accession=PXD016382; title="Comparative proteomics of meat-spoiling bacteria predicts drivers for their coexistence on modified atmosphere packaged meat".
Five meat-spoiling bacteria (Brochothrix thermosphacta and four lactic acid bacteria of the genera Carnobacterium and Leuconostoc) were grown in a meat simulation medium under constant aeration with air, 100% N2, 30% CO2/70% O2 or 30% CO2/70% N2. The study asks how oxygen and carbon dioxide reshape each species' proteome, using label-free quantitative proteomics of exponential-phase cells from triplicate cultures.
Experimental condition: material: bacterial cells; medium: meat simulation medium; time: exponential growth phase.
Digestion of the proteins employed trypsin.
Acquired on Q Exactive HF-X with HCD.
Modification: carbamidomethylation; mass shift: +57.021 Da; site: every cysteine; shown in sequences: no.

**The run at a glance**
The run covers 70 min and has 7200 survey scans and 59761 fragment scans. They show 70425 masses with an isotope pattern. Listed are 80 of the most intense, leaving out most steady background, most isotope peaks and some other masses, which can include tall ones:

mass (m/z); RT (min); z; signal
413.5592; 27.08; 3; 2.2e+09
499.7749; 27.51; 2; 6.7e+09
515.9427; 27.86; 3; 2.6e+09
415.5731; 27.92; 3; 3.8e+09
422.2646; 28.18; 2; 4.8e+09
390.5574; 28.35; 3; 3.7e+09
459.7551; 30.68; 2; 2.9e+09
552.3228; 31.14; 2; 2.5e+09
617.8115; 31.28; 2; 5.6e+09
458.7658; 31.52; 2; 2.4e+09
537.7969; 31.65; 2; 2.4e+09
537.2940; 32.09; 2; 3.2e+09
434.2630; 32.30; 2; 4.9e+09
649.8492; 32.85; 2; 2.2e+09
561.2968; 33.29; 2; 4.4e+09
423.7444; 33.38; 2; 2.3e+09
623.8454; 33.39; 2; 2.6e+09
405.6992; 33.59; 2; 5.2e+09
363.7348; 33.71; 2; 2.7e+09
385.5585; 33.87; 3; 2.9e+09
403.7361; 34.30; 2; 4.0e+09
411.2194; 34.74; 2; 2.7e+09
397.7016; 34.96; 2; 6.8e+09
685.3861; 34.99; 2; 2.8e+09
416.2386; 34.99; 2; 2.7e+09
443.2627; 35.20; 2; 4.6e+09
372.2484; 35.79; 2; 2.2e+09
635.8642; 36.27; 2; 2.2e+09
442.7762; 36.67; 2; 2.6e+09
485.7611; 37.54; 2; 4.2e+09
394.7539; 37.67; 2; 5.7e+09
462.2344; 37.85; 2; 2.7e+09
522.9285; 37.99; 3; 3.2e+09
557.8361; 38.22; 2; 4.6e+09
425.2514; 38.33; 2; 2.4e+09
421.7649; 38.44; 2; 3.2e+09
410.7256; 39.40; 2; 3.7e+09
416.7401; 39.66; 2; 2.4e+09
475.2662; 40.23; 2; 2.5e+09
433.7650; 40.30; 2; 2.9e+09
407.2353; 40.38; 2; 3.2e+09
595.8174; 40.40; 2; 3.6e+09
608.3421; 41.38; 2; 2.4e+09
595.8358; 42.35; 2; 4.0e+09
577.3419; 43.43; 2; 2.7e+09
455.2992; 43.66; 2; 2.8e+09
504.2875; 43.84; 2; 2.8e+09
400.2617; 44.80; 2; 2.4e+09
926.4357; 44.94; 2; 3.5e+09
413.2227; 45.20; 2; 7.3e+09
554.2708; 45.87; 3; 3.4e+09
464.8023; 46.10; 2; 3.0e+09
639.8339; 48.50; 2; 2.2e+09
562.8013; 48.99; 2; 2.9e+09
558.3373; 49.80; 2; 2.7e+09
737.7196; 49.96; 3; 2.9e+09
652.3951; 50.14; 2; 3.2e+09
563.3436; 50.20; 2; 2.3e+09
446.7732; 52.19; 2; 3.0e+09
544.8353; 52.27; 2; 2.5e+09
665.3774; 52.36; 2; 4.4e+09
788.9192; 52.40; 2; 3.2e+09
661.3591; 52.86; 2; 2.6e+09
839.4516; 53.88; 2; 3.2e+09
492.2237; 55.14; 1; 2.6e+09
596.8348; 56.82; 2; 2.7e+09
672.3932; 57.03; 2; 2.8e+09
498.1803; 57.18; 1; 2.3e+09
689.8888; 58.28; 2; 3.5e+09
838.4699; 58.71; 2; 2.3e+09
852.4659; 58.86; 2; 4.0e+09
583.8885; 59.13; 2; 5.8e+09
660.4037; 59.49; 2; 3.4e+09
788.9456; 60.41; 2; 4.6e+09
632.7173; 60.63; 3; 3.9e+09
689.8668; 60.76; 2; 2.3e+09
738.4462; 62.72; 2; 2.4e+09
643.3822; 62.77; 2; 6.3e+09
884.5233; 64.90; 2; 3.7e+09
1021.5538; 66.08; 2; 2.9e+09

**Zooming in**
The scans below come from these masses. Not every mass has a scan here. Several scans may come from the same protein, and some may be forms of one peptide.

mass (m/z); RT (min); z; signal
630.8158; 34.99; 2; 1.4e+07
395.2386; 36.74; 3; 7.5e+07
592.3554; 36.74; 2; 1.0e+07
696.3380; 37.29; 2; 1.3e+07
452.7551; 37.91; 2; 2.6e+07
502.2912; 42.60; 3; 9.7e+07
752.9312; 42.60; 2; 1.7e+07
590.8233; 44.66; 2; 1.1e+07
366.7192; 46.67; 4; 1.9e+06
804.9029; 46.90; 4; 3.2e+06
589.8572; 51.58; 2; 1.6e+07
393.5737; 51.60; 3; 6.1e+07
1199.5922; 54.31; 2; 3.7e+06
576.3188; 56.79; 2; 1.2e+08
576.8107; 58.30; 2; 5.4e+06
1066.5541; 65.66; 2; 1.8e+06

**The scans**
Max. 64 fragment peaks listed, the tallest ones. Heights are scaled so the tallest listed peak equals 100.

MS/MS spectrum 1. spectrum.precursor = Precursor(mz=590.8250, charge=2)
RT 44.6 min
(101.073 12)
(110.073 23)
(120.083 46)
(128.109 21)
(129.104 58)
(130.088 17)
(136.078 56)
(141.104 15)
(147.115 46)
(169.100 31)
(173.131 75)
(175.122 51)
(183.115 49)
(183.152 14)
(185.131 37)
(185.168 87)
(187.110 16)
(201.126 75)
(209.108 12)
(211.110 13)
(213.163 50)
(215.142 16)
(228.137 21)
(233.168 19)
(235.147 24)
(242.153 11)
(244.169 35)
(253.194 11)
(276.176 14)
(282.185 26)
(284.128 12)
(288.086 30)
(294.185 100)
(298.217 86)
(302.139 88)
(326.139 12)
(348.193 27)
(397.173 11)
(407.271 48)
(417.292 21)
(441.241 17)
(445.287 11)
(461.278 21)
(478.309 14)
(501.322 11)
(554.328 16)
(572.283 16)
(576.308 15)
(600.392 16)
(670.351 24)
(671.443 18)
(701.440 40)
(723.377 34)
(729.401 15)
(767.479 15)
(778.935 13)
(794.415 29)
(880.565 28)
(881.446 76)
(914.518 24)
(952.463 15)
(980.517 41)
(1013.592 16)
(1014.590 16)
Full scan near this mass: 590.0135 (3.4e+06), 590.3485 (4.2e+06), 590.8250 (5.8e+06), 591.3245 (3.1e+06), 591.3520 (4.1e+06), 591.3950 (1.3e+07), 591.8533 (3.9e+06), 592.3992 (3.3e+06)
Candidate: VTVSAFDINSK
Assignment confidence: firm
Also possible: none
From: Peptide deformylase (defB, A0A1D2K9P2)
Assigned peaks: 881.446 = y8 | 201.126 = b2 | 173.131 = a2 | 129.104 = y1-H2O | 183.115 = b2-H2O | 120.083 = immonium F | 147.115 = y1 | 980.517 = y9 | 723.377 = y6 | 794.415 = y7 | 348.193 = y3 | 282.185 = b3-H2O | 461.278 = y4 | 130.088 = y1-NH3 | 576.308 = y5

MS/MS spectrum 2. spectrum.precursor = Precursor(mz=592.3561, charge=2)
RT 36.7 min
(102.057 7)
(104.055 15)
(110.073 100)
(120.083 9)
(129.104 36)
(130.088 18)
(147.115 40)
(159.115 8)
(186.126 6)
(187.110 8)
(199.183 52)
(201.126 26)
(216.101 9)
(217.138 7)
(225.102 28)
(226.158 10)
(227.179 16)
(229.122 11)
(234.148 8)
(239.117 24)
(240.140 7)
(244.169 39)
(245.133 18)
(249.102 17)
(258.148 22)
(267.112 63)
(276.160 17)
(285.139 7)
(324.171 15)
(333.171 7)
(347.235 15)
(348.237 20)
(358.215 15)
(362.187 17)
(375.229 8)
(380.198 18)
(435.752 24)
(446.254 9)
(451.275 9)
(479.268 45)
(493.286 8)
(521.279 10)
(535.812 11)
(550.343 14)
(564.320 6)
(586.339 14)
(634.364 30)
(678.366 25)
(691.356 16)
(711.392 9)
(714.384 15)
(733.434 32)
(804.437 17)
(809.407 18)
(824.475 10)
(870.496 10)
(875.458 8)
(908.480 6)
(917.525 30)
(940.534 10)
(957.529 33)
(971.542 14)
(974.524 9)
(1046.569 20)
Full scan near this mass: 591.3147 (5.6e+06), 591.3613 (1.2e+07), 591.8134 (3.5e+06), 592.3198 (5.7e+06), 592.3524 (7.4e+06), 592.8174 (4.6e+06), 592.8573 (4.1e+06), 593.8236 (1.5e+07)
Candidate: LISHVLYNPK
Assignment confidence: firm
Also possible: none
From: Peptide deformylase (defB, A0A1D2K9P2)
Assigned peaks: 110.073 = immonium H | 199.183 = a2 | 479.268 = y8^2 | 147.115 = y1 | 244.169 = y2 | 129.104 = y1-H2O | 957.529 = y8 | 733.434 = y6 | 634.364 = y5 | 225.102 = int(SH) | 201.126 = int(IS) | 435.752 = y7^2 | 130.088 = y1-NH3 | 227.179 = b2 | 324.171 = int(SHV) | 358.215 = y3 | 550.343 = b5 | 535.812 = y9^2 | 521.279 = y4 | 870.496 = y7 | 226.158 = y2-H2O | 940.534 = b8 | 451.275 = b4
Likely co-fragmented peptide: HEIIANMVEK (2+), giving 267.112 = b2 | 276.160 = y2 | 375.229 = y3 | 380.198 = b3 | 493.286 = b4 | 564.320 = b5 | 678.366 = b6 | 691.356 = y6 | 804.437 = y7 | 809.407 = b7 | 908.480 = b8 | 917.525 = y8 | 1046.569 = y9

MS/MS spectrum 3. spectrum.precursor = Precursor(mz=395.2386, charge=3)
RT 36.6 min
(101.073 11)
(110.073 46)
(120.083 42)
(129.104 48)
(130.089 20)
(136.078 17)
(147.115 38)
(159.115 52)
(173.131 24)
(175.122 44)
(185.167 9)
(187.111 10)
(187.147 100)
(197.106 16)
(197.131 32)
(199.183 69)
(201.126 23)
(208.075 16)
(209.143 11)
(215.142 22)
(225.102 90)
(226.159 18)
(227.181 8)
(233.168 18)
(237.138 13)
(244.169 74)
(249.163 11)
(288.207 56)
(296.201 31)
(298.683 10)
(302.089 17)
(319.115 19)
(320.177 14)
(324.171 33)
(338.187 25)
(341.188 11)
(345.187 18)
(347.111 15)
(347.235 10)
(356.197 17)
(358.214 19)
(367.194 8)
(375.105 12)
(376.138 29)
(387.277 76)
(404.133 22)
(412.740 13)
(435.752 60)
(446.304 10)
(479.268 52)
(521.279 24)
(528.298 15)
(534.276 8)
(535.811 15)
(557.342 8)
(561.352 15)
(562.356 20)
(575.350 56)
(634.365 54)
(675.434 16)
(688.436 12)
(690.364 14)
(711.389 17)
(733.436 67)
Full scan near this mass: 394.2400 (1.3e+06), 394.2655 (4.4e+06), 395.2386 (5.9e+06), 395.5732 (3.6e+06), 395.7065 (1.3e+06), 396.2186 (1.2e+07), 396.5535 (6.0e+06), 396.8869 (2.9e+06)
The same neutral mass as scan 2, in a different charge state and at about the same time. Shared peaks include scan 2's y2, y3, y4, y5, y6, y7^2, y8^2 and y9^2.
Candidate: LISHVLYNPK
Assignment confidence: firm
Also possible: none
From: Peptide deformylase (defB, A0A1D2K9P2)
Assigned peaks: 244.169 = y2 | 199.183 = a2 | 733.436 = y6 | 435.752 = y7^2 | 634.365 = y5 | 479.268 = y8^2 | 129.104 = y1-H2O | 110.073 = immonium H | 147.115 = y1 | 324.171 = int(SHV) | 296.201 = b3-H2O | 338.187 = int(ISH) | 521.279 = y4 | 130.089 = y1-NH3 | 358.214 = y3 | 226.159 = y2-H2O | 136.078 = immonium Y | 535.811 = y9^2 | 320.177 = int(ISH-H2O) | 341.188 = y3-NH3 | 227.181 = b2

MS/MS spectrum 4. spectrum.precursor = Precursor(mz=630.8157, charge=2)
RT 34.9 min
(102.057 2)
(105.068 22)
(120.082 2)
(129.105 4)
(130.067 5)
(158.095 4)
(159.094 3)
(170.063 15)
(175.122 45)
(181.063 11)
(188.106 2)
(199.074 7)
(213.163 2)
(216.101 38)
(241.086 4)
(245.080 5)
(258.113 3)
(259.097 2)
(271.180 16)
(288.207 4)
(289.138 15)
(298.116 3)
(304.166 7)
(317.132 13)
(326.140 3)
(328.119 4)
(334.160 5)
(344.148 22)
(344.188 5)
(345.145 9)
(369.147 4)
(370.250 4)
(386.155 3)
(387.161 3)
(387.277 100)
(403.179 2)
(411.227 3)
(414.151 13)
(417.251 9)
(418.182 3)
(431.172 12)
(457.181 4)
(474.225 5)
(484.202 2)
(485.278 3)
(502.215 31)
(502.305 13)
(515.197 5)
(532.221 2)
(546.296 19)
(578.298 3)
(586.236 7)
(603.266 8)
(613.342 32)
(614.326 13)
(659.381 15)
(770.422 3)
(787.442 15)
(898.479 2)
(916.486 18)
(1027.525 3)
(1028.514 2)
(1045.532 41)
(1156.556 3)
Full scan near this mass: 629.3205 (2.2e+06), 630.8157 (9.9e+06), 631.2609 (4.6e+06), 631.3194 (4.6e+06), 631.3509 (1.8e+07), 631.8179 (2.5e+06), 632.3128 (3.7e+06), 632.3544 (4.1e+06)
Candidate: SQEEQIEIER
Assignment confidence: firm
Also possible: none
From: Putative iron-sulfur scaffold protein (BTBSAS_220035, A0A2X0QWM5)
Assigned peaks: 175.122 = y1 | 1045.532 = y8 | 216.101 = b2 | 546.296 = y4 | 916.486 = y7 | 659.381 = y5 | 787.442 = y6 | 417.251 = y3 | 345.145 = b3 | 304.166 = y2 | 199.074 = b2-NH3 | 328.119 = b3-NH3 | 158.095 = y1-NH3 | 1027.525 = y8-H2O | 578.298 = y9-H2O^2 | 1156.556 = y9-NH3 | 770.422 = y6-NH3 | 188.106 = a2 | 1028.514 = y8-NH3 | 898.479 = y7-H2O | 102.057 = immonium E

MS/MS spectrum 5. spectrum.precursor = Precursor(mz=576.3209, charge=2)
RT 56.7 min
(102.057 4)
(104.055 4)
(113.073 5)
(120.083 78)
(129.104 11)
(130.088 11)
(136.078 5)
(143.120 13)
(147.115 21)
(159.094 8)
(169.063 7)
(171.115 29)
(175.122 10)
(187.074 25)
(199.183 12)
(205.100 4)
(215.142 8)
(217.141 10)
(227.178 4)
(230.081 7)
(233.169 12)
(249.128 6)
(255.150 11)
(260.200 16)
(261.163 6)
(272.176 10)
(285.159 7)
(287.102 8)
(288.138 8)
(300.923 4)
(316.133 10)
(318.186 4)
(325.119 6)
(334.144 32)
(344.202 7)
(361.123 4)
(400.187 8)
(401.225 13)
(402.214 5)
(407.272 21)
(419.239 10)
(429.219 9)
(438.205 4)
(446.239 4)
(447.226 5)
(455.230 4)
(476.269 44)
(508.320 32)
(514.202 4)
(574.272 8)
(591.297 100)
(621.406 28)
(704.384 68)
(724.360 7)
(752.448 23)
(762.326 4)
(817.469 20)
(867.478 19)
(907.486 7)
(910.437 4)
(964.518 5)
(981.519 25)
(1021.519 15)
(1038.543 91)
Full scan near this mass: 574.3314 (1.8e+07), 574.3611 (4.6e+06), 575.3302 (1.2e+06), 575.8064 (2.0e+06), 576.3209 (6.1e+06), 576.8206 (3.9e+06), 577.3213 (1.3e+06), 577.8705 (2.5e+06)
Candidate: IGNDMLTFLK
Assignment confidence: firm
Also possible: none
From: Peptide deformylase (defB, A0A1D2K9P2)
Assigned peaks: 1038.543 = y9 | 120.083 = immonium F | 508.320 = y4 | 171.115 = b2 | 621.406 = y5 | 981.519 = y8 | 752.448 = y6 | 147.115 = y1 | 407.272 = y3 | 867.478 = y7 | 260.200 = y2 | 1021.519 = y9-NH3 | 143.120 = a2 | 233.169 = int(FL-CO) | 129.104 = y1-H2O | 130.088 = y1-NH3 | 215.142 = int(LT) | 287.102 = int(GND) | 400.187 = b4 | 230.081 = int(ND) | 285.159 = b3 | 261.163 = int(FL) | 249.128 = int(TF) | 514.202 = b5-NH3 | 104.055 = immonium M | 361.123 = int(NDM)
Likely co-fragmented peptide: EGFLLDGFPR (2+), giving 175.122 = y1 | 187.074 = b2 | 272.176 = y2 | 334.144 = b3 | 476.269 = y4 | 591.297 = y5 | 704.384 = y6 | 817.469 = y7

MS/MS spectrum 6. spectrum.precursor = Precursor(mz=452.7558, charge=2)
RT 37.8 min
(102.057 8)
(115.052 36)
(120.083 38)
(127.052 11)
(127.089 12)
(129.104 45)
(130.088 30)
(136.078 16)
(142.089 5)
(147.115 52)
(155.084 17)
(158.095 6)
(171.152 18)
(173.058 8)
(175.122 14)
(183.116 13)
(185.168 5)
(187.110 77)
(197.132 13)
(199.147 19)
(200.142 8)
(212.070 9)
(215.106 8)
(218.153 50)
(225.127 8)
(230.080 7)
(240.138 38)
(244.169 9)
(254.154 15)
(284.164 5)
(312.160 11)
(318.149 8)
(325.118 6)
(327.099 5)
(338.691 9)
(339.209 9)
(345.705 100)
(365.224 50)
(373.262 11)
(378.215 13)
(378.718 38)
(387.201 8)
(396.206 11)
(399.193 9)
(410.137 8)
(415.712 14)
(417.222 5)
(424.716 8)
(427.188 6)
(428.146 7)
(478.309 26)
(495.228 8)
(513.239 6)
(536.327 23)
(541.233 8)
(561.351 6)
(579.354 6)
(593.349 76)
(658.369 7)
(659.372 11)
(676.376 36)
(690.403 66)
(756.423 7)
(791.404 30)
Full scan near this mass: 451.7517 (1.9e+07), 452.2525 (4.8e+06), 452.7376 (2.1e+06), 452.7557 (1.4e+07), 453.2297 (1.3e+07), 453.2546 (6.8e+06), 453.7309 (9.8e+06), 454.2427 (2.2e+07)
Candidate: DVPGYVVR
Assignment confidence: firm
Also possible: none
From: Peptide deformylase (defB, A0A1D2K9P2)
Assigned peaks: 345.705 = y6^2 | 187.110 = a2 | 593.349 = y5 | 690.403 = y6 | 536.327 = y4 | 136.078 = immonium Y | 254.154 = int(VPG) | 175.122 = y1 | 373.262 = y3 | 312.160 = b3 | 318.149 = int(PGY) | 215.106 = b2 | 158.095 = y1-NH3 | 417.222 = int(VPGY) | 284.164 = a3

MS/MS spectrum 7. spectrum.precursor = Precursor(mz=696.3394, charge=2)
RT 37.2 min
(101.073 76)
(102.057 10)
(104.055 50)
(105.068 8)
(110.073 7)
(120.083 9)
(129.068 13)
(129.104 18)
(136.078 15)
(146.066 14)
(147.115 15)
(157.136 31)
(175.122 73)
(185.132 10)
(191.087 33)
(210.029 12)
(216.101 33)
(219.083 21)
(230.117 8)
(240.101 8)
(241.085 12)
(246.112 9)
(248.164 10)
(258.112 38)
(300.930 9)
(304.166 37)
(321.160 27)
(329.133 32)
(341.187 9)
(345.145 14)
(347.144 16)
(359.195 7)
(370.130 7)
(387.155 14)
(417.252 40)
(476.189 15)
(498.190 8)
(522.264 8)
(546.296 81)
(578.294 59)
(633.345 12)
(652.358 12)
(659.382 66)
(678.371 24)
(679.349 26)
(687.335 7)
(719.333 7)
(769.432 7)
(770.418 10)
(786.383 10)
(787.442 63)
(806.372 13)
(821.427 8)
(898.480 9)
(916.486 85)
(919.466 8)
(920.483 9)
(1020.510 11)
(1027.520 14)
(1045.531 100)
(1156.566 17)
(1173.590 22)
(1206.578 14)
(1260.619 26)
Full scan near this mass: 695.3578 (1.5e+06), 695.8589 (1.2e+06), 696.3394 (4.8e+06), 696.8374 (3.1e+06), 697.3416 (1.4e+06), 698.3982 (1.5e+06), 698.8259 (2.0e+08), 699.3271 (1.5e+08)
Relative to scan 4, the neutral mass is about 131.05 Da heavier. Recurring here: scan 4's y1, y2, y3, y4, y5, y6, y7 and y8. Shifted by that mass: scan 4's b2 to 347.144 (b3 here), b3 to 476.189 (b4 here).
Candidate: MSQEEQIEIER
Assignment confidence: firm
Also possible: none
From: Putative iron-sulfur scaffold protein (BTBSAS_220035, A0A2X0QWM5)
Assigned peaks: 1045.531 = y8 | 916.486 = y7 | 546.296 = y4 | 101.073 = immonium Q | 175.122 = y1 | 659.382 = y5 | 787.442 = y6 | 578.294 = y9-H2O^2 | 104.055 = immonium M | 417.252 = y3 | 258.112 = int(QE) | 304.166 = y2 | 191.087 = a2 | 216.101 = int(SQ) | 329.133 = b3-H2O | 1260.619 = y10 | 1173.590 = y9 | 219.083 = b2 | 1156.566 = y9-NH3 | 347.144 = b3 | 476.189 = b4 | 387.155 = int(QEE) | 1027.520 = y8-H2O | 345.145 = int(SQE) | 770.418 = y6-NH3 | 102.057 = immonium E | 898.480 = y7-H2O | 240.101 = int(QE-H2O) | 230.117 = int(QE-CO) | 769.432 = y6-H2O | 687.335 = parent-H2O^2

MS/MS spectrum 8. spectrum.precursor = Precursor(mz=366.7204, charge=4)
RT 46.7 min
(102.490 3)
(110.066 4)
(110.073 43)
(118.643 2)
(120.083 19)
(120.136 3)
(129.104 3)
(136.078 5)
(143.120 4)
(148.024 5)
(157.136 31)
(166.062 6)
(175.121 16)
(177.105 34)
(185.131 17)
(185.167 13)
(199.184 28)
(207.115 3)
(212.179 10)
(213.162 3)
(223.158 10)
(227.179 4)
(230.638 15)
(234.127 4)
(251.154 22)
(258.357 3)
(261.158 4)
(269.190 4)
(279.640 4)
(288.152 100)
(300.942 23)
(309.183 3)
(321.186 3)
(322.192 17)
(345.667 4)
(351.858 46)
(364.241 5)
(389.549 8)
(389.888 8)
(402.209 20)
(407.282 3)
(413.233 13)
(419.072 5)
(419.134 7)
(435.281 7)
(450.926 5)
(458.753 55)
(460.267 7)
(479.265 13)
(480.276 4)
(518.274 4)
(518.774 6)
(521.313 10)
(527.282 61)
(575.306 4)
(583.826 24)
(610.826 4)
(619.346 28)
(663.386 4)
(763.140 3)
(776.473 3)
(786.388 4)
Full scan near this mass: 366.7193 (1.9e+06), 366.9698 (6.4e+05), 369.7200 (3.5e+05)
Candidate: IIALHLLDDRER
Assignment confidence: firm
Also possible: none
From: Peptide deformylase (defB, A0A1D2K9P2)
Assigned peaks: 288.152 = y4^2 | 527.282 = y8^2 | 458.753 = y7^2 | 351.858 = y8^3 | 110.073 = immonium H | 157.136 = int(IA-CO) | 619.346 = y10^2 | 199.184 = a2 | 583.826 = y9^2 | 251.154 = int(LH) | 402.209 = y6^2 | 322.192 = int(ALH) | 185.131 = int(IA) | 175.121 = y1 | 230.638 = y3^2 | 413.233 = y10^3 | 479.265 = int(HLLD) | 223.158 = int(LH-CO) | 389.549 = y9^3 | 435.281 = int(IALH) | 460.267 = y3 | 518.774 = y8-NH3^2 | 450.926 = y11^3 | 364.241 = int(LHL) | 227.179 = b2 | 518.274 = y8-H2O^2 | 279.640 = y4-NH3^2 | 610.826 = y10-NH3^2 | 345.667 = y5^2 | 786.388 = y6-NH3 | 575.306 = y9-NH3^2

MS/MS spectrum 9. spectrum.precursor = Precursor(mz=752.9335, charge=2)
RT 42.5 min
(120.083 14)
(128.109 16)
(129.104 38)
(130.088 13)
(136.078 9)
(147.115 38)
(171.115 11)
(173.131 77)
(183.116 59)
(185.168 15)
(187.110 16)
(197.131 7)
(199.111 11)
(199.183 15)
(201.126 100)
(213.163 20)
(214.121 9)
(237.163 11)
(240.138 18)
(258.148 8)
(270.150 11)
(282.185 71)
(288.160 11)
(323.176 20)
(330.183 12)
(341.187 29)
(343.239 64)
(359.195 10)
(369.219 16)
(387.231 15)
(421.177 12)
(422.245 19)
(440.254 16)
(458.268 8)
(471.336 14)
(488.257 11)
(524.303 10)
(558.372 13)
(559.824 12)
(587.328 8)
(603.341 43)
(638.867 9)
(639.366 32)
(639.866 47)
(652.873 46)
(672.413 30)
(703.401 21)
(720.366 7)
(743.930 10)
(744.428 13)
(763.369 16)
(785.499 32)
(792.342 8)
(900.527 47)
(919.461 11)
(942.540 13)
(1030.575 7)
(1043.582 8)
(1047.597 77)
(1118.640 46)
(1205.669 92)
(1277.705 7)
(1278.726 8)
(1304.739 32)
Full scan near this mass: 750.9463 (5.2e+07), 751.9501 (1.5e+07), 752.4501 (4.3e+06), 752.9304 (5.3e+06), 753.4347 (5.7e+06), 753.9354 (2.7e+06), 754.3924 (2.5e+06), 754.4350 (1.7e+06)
Relative to scan 1, the neutral mass is about 324.22 Da heavier. Recurring here: scan 1's b2 and y1. Moved by the same mass: that scan's y3 to 672.413 (y6 here), y4 to 785.499 (y7 here), y5 to 900.527 (y8 here), y6 to 1047.597 (y9 here), y7 to 1118.640 (y10 here).
Candidate: VTVSAFDINSKPVK
Assignment confidence: firm
Also possible: none
From: Peptide deformylase (defB, A0A1D2K9P2)
Assigned peaks: 201.126 = b2 | 1205.669 = y11 | 173.131 = a2 | 1047.597 = y9 | 282.185 = b3-H2O | 343.239 = y3 | 183.116 = b2-H2O | 900.527 = y8 | 1118.640 = y10 | 652.873 = y12^2 | 603.341 = y11^2 | 147.115 = y1 | 129.104 = y1-H2O | 1304.739 = y12 | 785.499 = y7 | 672.413 = y6 | 703.401 = y13^2 | 240.138 = int(VSA-H2O) | 369.219 = b4-H2O | 187.110 = int(VS) | 440.254 = b5-H2O | 387.231 = b4 | 120.083 = immonium F | 471.336 = y4 | 130.088 = y1-NH3 | 744.428 = parent-H2O^2 13C | 558.372 = y5 | 421.177 = int(SAFD) | 330.183 = int(NSK) | 559.824 = y10^2 | 270.150 = int(TVS-H2O) | 288.160 = int(TVS) | 743.930 = parent-H2O^2 | 359.195 = int(TVSA) | 524.303 = y9^2 | 587.328 = b6-H2O | 458.268 = b5 | 258.148 = int(VSA) | 197.131 = int(PV) | 1030.575 = y9-NH3 | 720.366 = b7

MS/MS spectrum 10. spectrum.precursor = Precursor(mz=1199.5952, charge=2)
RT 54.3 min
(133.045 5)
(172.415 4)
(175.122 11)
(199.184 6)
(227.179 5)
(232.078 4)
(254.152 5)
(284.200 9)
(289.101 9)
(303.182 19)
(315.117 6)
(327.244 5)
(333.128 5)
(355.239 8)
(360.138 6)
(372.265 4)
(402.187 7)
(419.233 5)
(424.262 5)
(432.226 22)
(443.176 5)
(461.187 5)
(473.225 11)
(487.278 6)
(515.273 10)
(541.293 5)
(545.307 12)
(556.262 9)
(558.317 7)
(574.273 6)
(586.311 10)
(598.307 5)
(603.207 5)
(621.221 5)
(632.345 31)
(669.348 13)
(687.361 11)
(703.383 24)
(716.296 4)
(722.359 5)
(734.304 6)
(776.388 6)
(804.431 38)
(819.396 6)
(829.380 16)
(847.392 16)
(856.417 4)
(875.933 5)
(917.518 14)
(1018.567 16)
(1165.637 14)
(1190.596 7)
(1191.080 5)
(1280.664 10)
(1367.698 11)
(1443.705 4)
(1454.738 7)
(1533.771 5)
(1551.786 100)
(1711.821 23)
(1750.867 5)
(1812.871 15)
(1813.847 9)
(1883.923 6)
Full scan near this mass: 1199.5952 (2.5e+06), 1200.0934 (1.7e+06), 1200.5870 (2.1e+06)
Candidate: LLGACATCPSSDFTLTASIEQR
Assignment confidence: firm
Also possible: none
From: Putative iron-sulfur scaffold protein (BTBSAS_220035, A0A2X0QWM5)
Assigned peaks: 1551.786 = y14 | 804.431 = y7 | 632.345 = y5 | 703.383 = y6 | 1711.821 = y15 | 432.226 = y3 | 303.182 = y2 | 847.392 = b8 | 829.380 = b8-H2O | 1018.567 = y9 | 1812.871 = y16 | 917.518 = y8 | 1165.637 = y10 | 669.348 = b7-H2O | 545.307 = y4 | 175.122 = y1 | 687.361 = b7 | 1367.698 = y12 | 586.311 = b6 | 1280.664 = y11 | 515.273 = b5 | 289.101 = int(GAC) | 284.200 = b3 | 355.239 = b4 | 402.187 = int(LGAC) | 558.317 = a6 | 1454.738 = y13 | 1883.923 = y17 | 315.117 = int(CAT-H2O) | 360.138 = int(GACA) | 487.278 = a5 | 819.396 = a8 | 199.184 = a2 | 333.128 = int(CAT) | 227.179 = b2 | 133.045 = immonium C(cam) | 1533.771 = y14-H2O | 1191.080 = parent-NH3^2 | 327.244 = a4 | 856.417 = y15^2 | 232.078 = int(AC)

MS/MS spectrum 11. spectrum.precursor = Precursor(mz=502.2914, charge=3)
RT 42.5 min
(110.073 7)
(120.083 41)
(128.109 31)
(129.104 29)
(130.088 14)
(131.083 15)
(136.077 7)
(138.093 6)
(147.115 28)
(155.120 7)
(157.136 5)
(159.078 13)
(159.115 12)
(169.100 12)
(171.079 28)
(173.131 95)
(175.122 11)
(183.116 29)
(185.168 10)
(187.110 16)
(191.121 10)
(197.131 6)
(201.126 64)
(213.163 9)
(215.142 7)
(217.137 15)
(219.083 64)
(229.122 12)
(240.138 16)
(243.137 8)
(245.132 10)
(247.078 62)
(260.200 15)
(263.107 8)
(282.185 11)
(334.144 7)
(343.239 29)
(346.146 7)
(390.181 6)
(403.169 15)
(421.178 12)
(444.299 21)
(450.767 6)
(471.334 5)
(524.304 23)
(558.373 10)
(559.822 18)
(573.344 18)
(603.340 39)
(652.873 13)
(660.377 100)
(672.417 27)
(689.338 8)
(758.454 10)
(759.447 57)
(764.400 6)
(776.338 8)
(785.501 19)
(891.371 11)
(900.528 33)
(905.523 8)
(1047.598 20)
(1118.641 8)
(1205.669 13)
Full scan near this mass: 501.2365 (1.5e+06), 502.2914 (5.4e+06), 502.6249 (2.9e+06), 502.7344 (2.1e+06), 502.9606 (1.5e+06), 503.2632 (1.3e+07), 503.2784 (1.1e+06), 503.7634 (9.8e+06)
The same neutral mass as scan 9, in a different charge state and at about the same time. Shared peaks include scan 9's y8, y9, y9^2, y10, y10^2, y11, y11^2 and y12^2.
Candidate: VTVSAFDINSKPVK
Assignment confidence: firm
Also possible: none
From: Peptide deformylase (defB, A0A1D2K9P2)
Assigned peaks: 173.131 = a2 | 201.126 = b2 | 120.083 = immonium F | 603.340 = y11^2 | 900.528 = y8 | 343.239 = y3 | 129.104 = y1-H2O | 183.116 = b2-H2O | 147.115 = y1 | 672.417 = y6 | 524.304 = y9^2 | 1047.598 = y9 | 785.501 = y7 | 559.822 = y10^2 | 187.110 = int(VS) | 131.083 = int(SA-CO) | 130.088 = y1-NH3 | 1205.669 = y11 | 159.078 = int(SA) | 652.873 = y12^2 | 421.178 = int(SAFD) | 159.115 = int(VS-CO) | 169.100 = int(VS-H2O) | 229.122 = int(DI) | 282.185 = b3-H2O | 558.373 = y5 | 263.107 = int(FD) | 1118.641 = y10 | 334.144 = int(AFD) | 450.767 = y8^2 | 197.131 = int(PV) | 471.334 = y4
Likely co-fragmented peptide: DMVSEGVLR (2+), giving 175.122 = y1 | 247.078 = b2 | 346.146 = b3 | 444.299 = y4 | 573.344 = y5 | 660.377 = y6 | 759.447 = y7

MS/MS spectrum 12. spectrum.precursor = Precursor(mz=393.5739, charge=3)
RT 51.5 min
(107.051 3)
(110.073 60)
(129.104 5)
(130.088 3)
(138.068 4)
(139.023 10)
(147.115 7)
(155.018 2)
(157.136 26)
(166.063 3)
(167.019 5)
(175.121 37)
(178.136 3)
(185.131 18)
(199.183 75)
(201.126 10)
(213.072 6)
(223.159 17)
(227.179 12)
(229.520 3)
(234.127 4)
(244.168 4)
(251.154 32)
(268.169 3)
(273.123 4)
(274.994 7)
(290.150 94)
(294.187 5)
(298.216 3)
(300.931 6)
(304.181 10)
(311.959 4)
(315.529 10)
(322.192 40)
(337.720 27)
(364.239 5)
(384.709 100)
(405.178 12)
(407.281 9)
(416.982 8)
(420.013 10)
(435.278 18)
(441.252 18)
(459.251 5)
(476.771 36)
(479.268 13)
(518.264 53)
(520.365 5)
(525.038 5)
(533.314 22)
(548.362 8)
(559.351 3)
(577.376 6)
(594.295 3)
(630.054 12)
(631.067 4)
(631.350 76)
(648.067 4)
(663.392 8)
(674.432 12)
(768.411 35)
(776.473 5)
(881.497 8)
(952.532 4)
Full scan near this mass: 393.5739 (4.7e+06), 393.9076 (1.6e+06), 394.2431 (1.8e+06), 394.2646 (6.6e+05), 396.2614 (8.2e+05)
Relative to scan 8, the neutral mass is about 285.15 Da lighter. The peaks in common include scan 8's b2 and y1. Moved by the same mass, divided by the ion's charge: that scan's y8^2 to 384.709 (y6^2 here), y9^2 to 441.252 (y7^2 here), y10^2 to 476.771 (y8^2 here).
Candidate: IIALHLLDDR
Assignment confidence: firm
Also possible: none
From: Peptide deformylase (defB, A0A1D2K9P2)
Assigned peaks: 384.709 = y6^2 | 290.150 = y2 | 631.350 = y5 | 199.183 = a2 | 110.073 = immonium H | 518.264 = y4 | 322.192 = int(ALH) | 175.121 = y1 | 476.771 = y8^2 | 768.411 = y6 | 251.154 = int(LH) | 157.136 = int(IA-CO) | 533.314 = y9^2 | 185.131 = int(IA) | 441.252 = y7^2 | 435.278 = int(IALH) | 223.159 = int(LH-CO) | 479.268 = int(HLLD) | 405.178 = y3 | 227.179 = b2 | 881.497 = y7 | 548.362 = b5 | 364.239 = int(LHL) | 520.365 = a5 | 952.532 = y8 | 273.123 = y2-NH3 | 298.216 = b3

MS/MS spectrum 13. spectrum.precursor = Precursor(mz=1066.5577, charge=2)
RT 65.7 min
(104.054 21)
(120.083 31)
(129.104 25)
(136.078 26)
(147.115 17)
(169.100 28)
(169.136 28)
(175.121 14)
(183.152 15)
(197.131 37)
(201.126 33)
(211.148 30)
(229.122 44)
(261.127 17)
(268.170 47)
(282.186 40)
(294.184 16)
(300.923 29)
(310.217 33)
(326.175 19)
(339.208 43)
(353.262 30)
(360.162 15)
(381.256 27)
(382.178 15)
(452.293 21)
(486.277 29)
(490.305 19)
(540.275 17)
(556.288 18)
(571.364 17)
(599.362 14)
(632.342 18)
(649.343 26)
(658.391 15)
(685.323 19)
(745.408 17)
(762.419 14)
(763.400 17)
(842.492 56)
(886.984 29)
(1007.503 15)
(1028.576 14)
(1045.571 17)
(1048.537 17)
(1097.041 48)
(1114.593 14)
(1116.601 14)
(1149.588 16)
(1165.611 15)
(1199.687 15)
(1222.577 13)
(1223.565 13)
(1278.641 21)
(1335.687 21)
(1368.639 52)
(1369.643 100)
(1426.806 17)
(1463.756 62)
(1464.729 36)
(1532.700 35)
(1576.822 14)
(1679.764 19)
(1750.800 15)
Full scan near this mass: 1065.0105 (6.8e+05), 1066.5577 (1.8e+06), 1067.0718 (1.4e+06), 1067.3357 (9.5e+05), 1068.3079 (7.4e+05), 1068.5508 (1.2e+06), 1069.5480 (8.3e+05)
Candidate: not identified

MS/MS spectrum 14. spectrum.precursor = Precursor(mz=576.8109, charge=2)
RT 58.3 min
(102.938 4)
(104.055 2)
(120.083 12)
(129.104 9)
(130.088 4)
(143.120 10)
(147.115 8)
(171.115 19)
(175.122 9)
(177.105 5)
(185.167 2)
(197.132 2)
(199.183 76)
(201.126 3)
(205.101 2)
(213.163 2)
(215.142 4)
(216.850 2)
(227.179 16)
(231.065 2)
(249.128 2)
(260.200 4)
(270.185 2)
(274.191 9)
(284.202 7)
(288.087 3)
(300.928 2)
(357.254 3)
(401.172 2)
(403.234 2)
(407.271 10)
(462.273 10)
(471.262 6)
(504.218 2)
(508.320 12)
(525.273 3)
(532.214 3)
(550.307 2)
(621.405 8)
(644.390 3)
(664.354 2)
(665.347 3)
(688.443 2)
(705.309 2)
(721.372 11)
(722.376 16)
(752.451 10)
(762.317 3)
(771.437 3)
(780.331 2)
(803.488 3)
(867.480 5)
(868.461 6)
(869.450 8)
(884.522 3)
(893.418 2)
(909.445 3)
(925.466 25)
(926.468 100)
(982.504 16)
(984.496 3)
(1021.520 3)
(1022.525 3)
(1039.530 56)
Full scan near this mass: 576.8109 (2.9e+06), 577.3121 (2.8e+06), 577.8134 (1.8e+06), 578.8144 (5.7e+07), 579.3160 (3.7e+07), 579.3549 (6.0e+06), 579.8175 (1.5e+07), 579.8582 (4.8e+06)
Compared with scan 5, the neutral mass is about 0.98 Da heavier. Shared peaks include scan 5's b2, y1, y2, y3, y4, y5, y6 and y7. Moved by the same mass: that scan's b4 to 401.172, y8 to 982.504, y9 to 1039.530.
Candidate: IGN(+0.98)DMLTFLK
Assignment confidence: firm
Also possible: none
From: Peptide deformylase (defB, A0A1D2K9P2)
Assigned peaks: 1039.530 = y9 | 171.115 = b2 | 982.504 = y8 | 120.083 = immonium F | 508.320 = y4 | 143.120 = a2 | 752.451 = y6 | 407.271 = y3 | 129.104 = y1-H2O | 147.115 = y1 | 621.405 = y5 | 867.480 = y7 | 260.200 = y2 | 130.088 = y1-NH3 | 288.087 = int(GN(+0.98)D) | 1022.525 = y9-H2O 13C | 1021.520 = y9-H2O | 532.214 = b5 | 104.055 = immonium M | 401.172 = b4 | 504.218 = a5 | 893.418 = b8

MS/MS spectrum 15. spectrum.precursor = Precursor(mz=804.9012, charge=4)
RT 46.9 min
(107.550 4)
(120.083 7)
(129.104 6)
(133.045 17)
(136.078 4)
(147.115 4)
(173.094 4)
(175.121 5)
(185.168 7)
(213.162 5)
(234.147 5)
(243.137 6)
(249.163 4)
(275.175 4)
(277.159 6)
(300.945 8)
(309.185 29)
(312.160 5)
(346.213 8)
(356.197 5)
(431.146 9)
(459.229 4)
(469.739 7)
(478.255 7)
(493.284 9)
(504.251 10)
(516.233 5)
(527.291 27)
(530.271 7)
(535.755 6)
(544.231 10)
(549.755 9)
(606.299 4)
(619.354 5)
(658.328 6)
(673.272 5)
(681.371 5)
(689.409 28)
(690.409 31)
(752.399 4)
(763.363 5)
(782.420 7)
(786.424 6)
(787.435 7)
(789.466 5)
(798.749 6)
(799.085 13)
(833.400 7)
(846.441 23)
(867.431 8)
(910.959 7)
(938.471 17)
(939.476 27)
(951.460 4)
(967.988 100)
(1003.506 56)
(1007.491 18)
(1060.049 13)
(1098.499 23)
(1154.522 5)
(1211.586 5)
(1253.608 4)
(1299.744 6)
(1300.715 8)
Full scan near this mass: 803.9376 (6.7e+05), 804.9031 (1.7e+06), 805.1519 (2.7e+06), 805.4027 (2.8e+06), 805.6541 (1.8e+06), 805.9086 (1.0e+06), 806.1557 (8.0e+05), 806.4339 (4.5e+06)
Candidate: IVSHSVEDACLAGGEGCLSVDRDVPGYVVR
Assignment confidence: good
Also possible: none
From: Peptide deformylase (defB, A0A1D2K9P2)
Assigned peaks: 967.988 = y18^2 | 1003.506 = y19^2 | 690.409 = y6 | 939.476 = y17^2 | 1098.499 = b10 | 846.441 = y15^2 | 133.045 = immonium C(cam) | 938.471 = b9 | 1060.049 = y20^2 | 549.755 = b10^2 | 867.431 = b8 | 185.168 = a2 | 469.739 = b9^2 | 910.959 = y16^2 | 175.121 = y1 | 763.363 = b15^2 | 312.160 = int(DVP) | 681.371 = y12^2 | 213.162 = b2 | 1211.586 = b11 | 789.466 = y7 | 752.399 = b7 | 606.299 = b11^2 | 136.078 = immonium Y

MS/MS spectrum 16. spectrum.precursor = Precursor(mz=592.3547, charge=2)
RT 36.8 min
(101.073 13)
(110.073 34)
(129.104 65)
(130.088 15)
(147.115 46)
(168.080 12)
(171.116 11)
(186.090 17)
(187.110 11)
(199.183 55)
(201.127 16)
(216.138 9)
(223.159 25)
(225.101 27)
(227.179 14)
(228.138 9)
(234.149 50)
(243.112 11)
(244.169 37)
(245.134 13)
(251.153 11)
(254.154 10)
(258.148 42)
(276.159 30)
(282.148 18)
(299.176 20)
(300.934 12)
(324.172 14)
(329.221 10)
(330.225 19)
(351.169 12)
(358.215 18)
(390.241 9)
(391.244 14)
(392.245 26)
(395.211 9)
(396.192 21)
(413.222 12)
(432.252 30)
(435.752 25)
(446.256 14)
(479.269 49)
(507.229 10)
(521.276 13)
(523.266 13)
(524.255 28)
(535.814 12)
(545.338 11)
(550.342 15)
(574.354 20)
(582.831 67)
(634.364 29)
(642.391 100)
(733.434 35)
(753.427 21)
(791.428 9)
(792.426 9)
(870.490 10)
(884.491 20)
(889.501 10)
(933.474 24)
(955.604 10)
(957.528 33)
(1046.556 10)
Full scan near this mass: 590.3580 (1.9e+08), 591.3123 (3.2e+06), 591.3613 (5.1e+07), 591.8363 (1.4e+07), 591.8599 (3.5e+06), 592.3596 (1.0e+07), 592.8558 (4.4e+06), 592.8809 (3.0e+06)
The same neutral mass as scan 3, in a different charge state and at about the same time. Shared peaks include scan 3's y2, y3, y4, y5, y6, y7^2, y8^2 and y9^2.
Candidate: LISHVLYNPK
Assignment confidence: firm
Also possible: none
From: Peptide deformylase (defB, A0A1D2K9P2)
Assigned peaks: 129.104 = y1-H2O | 199.183 = a2 | 479.269 = y8^2 | 147.115 = y1 | 244.169 = y2 | 733.434 = y6 | 110.073 = immonium H | 957.528 = y8 | 634.364 = y5 | 435.752 = y7^2 | 358.215 = y3 | 130.088 = y1-NH3 | 550.342 = b5 | 227.179 = b2 | 324.172 = int(SHV) | 521.276 = y4 | 535.814 = y9^2 | 870.490 = y7
Likely co-fragmented peptide: QGLNQPLGVEK (2+), giving 186.090 = b2 | 276.159 = y2 | 299.176 = b3 | 413.222 = b4 | 432.252 = y4 | 545.338 = y5 | 642.391 = y6 | 884.491 = y8

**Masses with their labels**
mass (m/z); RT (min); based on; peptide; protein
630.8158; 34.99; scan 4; SQEEQIEIER; Putative iron-sulfur scaffold protein (A0A2X0QWM5)
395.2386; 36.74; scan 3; LISHVLYNPK; defB
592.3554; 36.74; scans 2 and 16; LISHVLYNPK; defB
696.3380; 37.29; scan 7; MSQEEQIEIER; Putative iron-sulfur scaffold protein (A0A2X0QWM5)
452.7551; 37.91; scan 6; DVPGYVVR; defB
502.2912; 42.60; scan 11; VTVSAFDINSKPVK; defB
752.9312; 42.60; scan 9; VTVSAFDINSKPVK; defB
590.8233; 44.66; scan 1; VTVSAFDINSK; defB
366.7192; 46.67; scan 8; IIALHLLDDRER; defB
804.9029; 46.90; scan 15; IVSHSVEDACLAGGEGCLSVDRDVPGYVVR; defB
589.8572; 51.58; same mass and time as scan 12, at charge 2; IIALHLLDDR; defB
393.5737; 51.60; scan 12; IIALHLLDDR; defB
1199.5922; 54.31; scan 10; LLGACATCPSSDFTLTASIEQR; Putative iron-sulfur scaffold protein (A0A2X0QWM5)
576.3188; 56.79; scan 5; IGNDMLTFLK; defB
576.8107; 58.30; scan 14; IGN(+0.98)DMLTFLK; defB
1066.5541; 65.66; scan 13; unknown; -

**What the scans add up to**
- Scans 1, 2, 3, 5, 6, 8, 9, 11, 12, 14, 15 and 16: 8 peptides of Peptide deformylase (defB, A0A1D2K9P2). These scans cover residues 33-42, 72-123 and 127-140 of its 183 residues.
- Scans 4, 7 and 10: 3 peptides of Putative iron-sulfur scaffold protein (BTBSAS_220035, A0A2X0QWM5). These scans cover residues 1-11 and 41-62 of its 77 residues.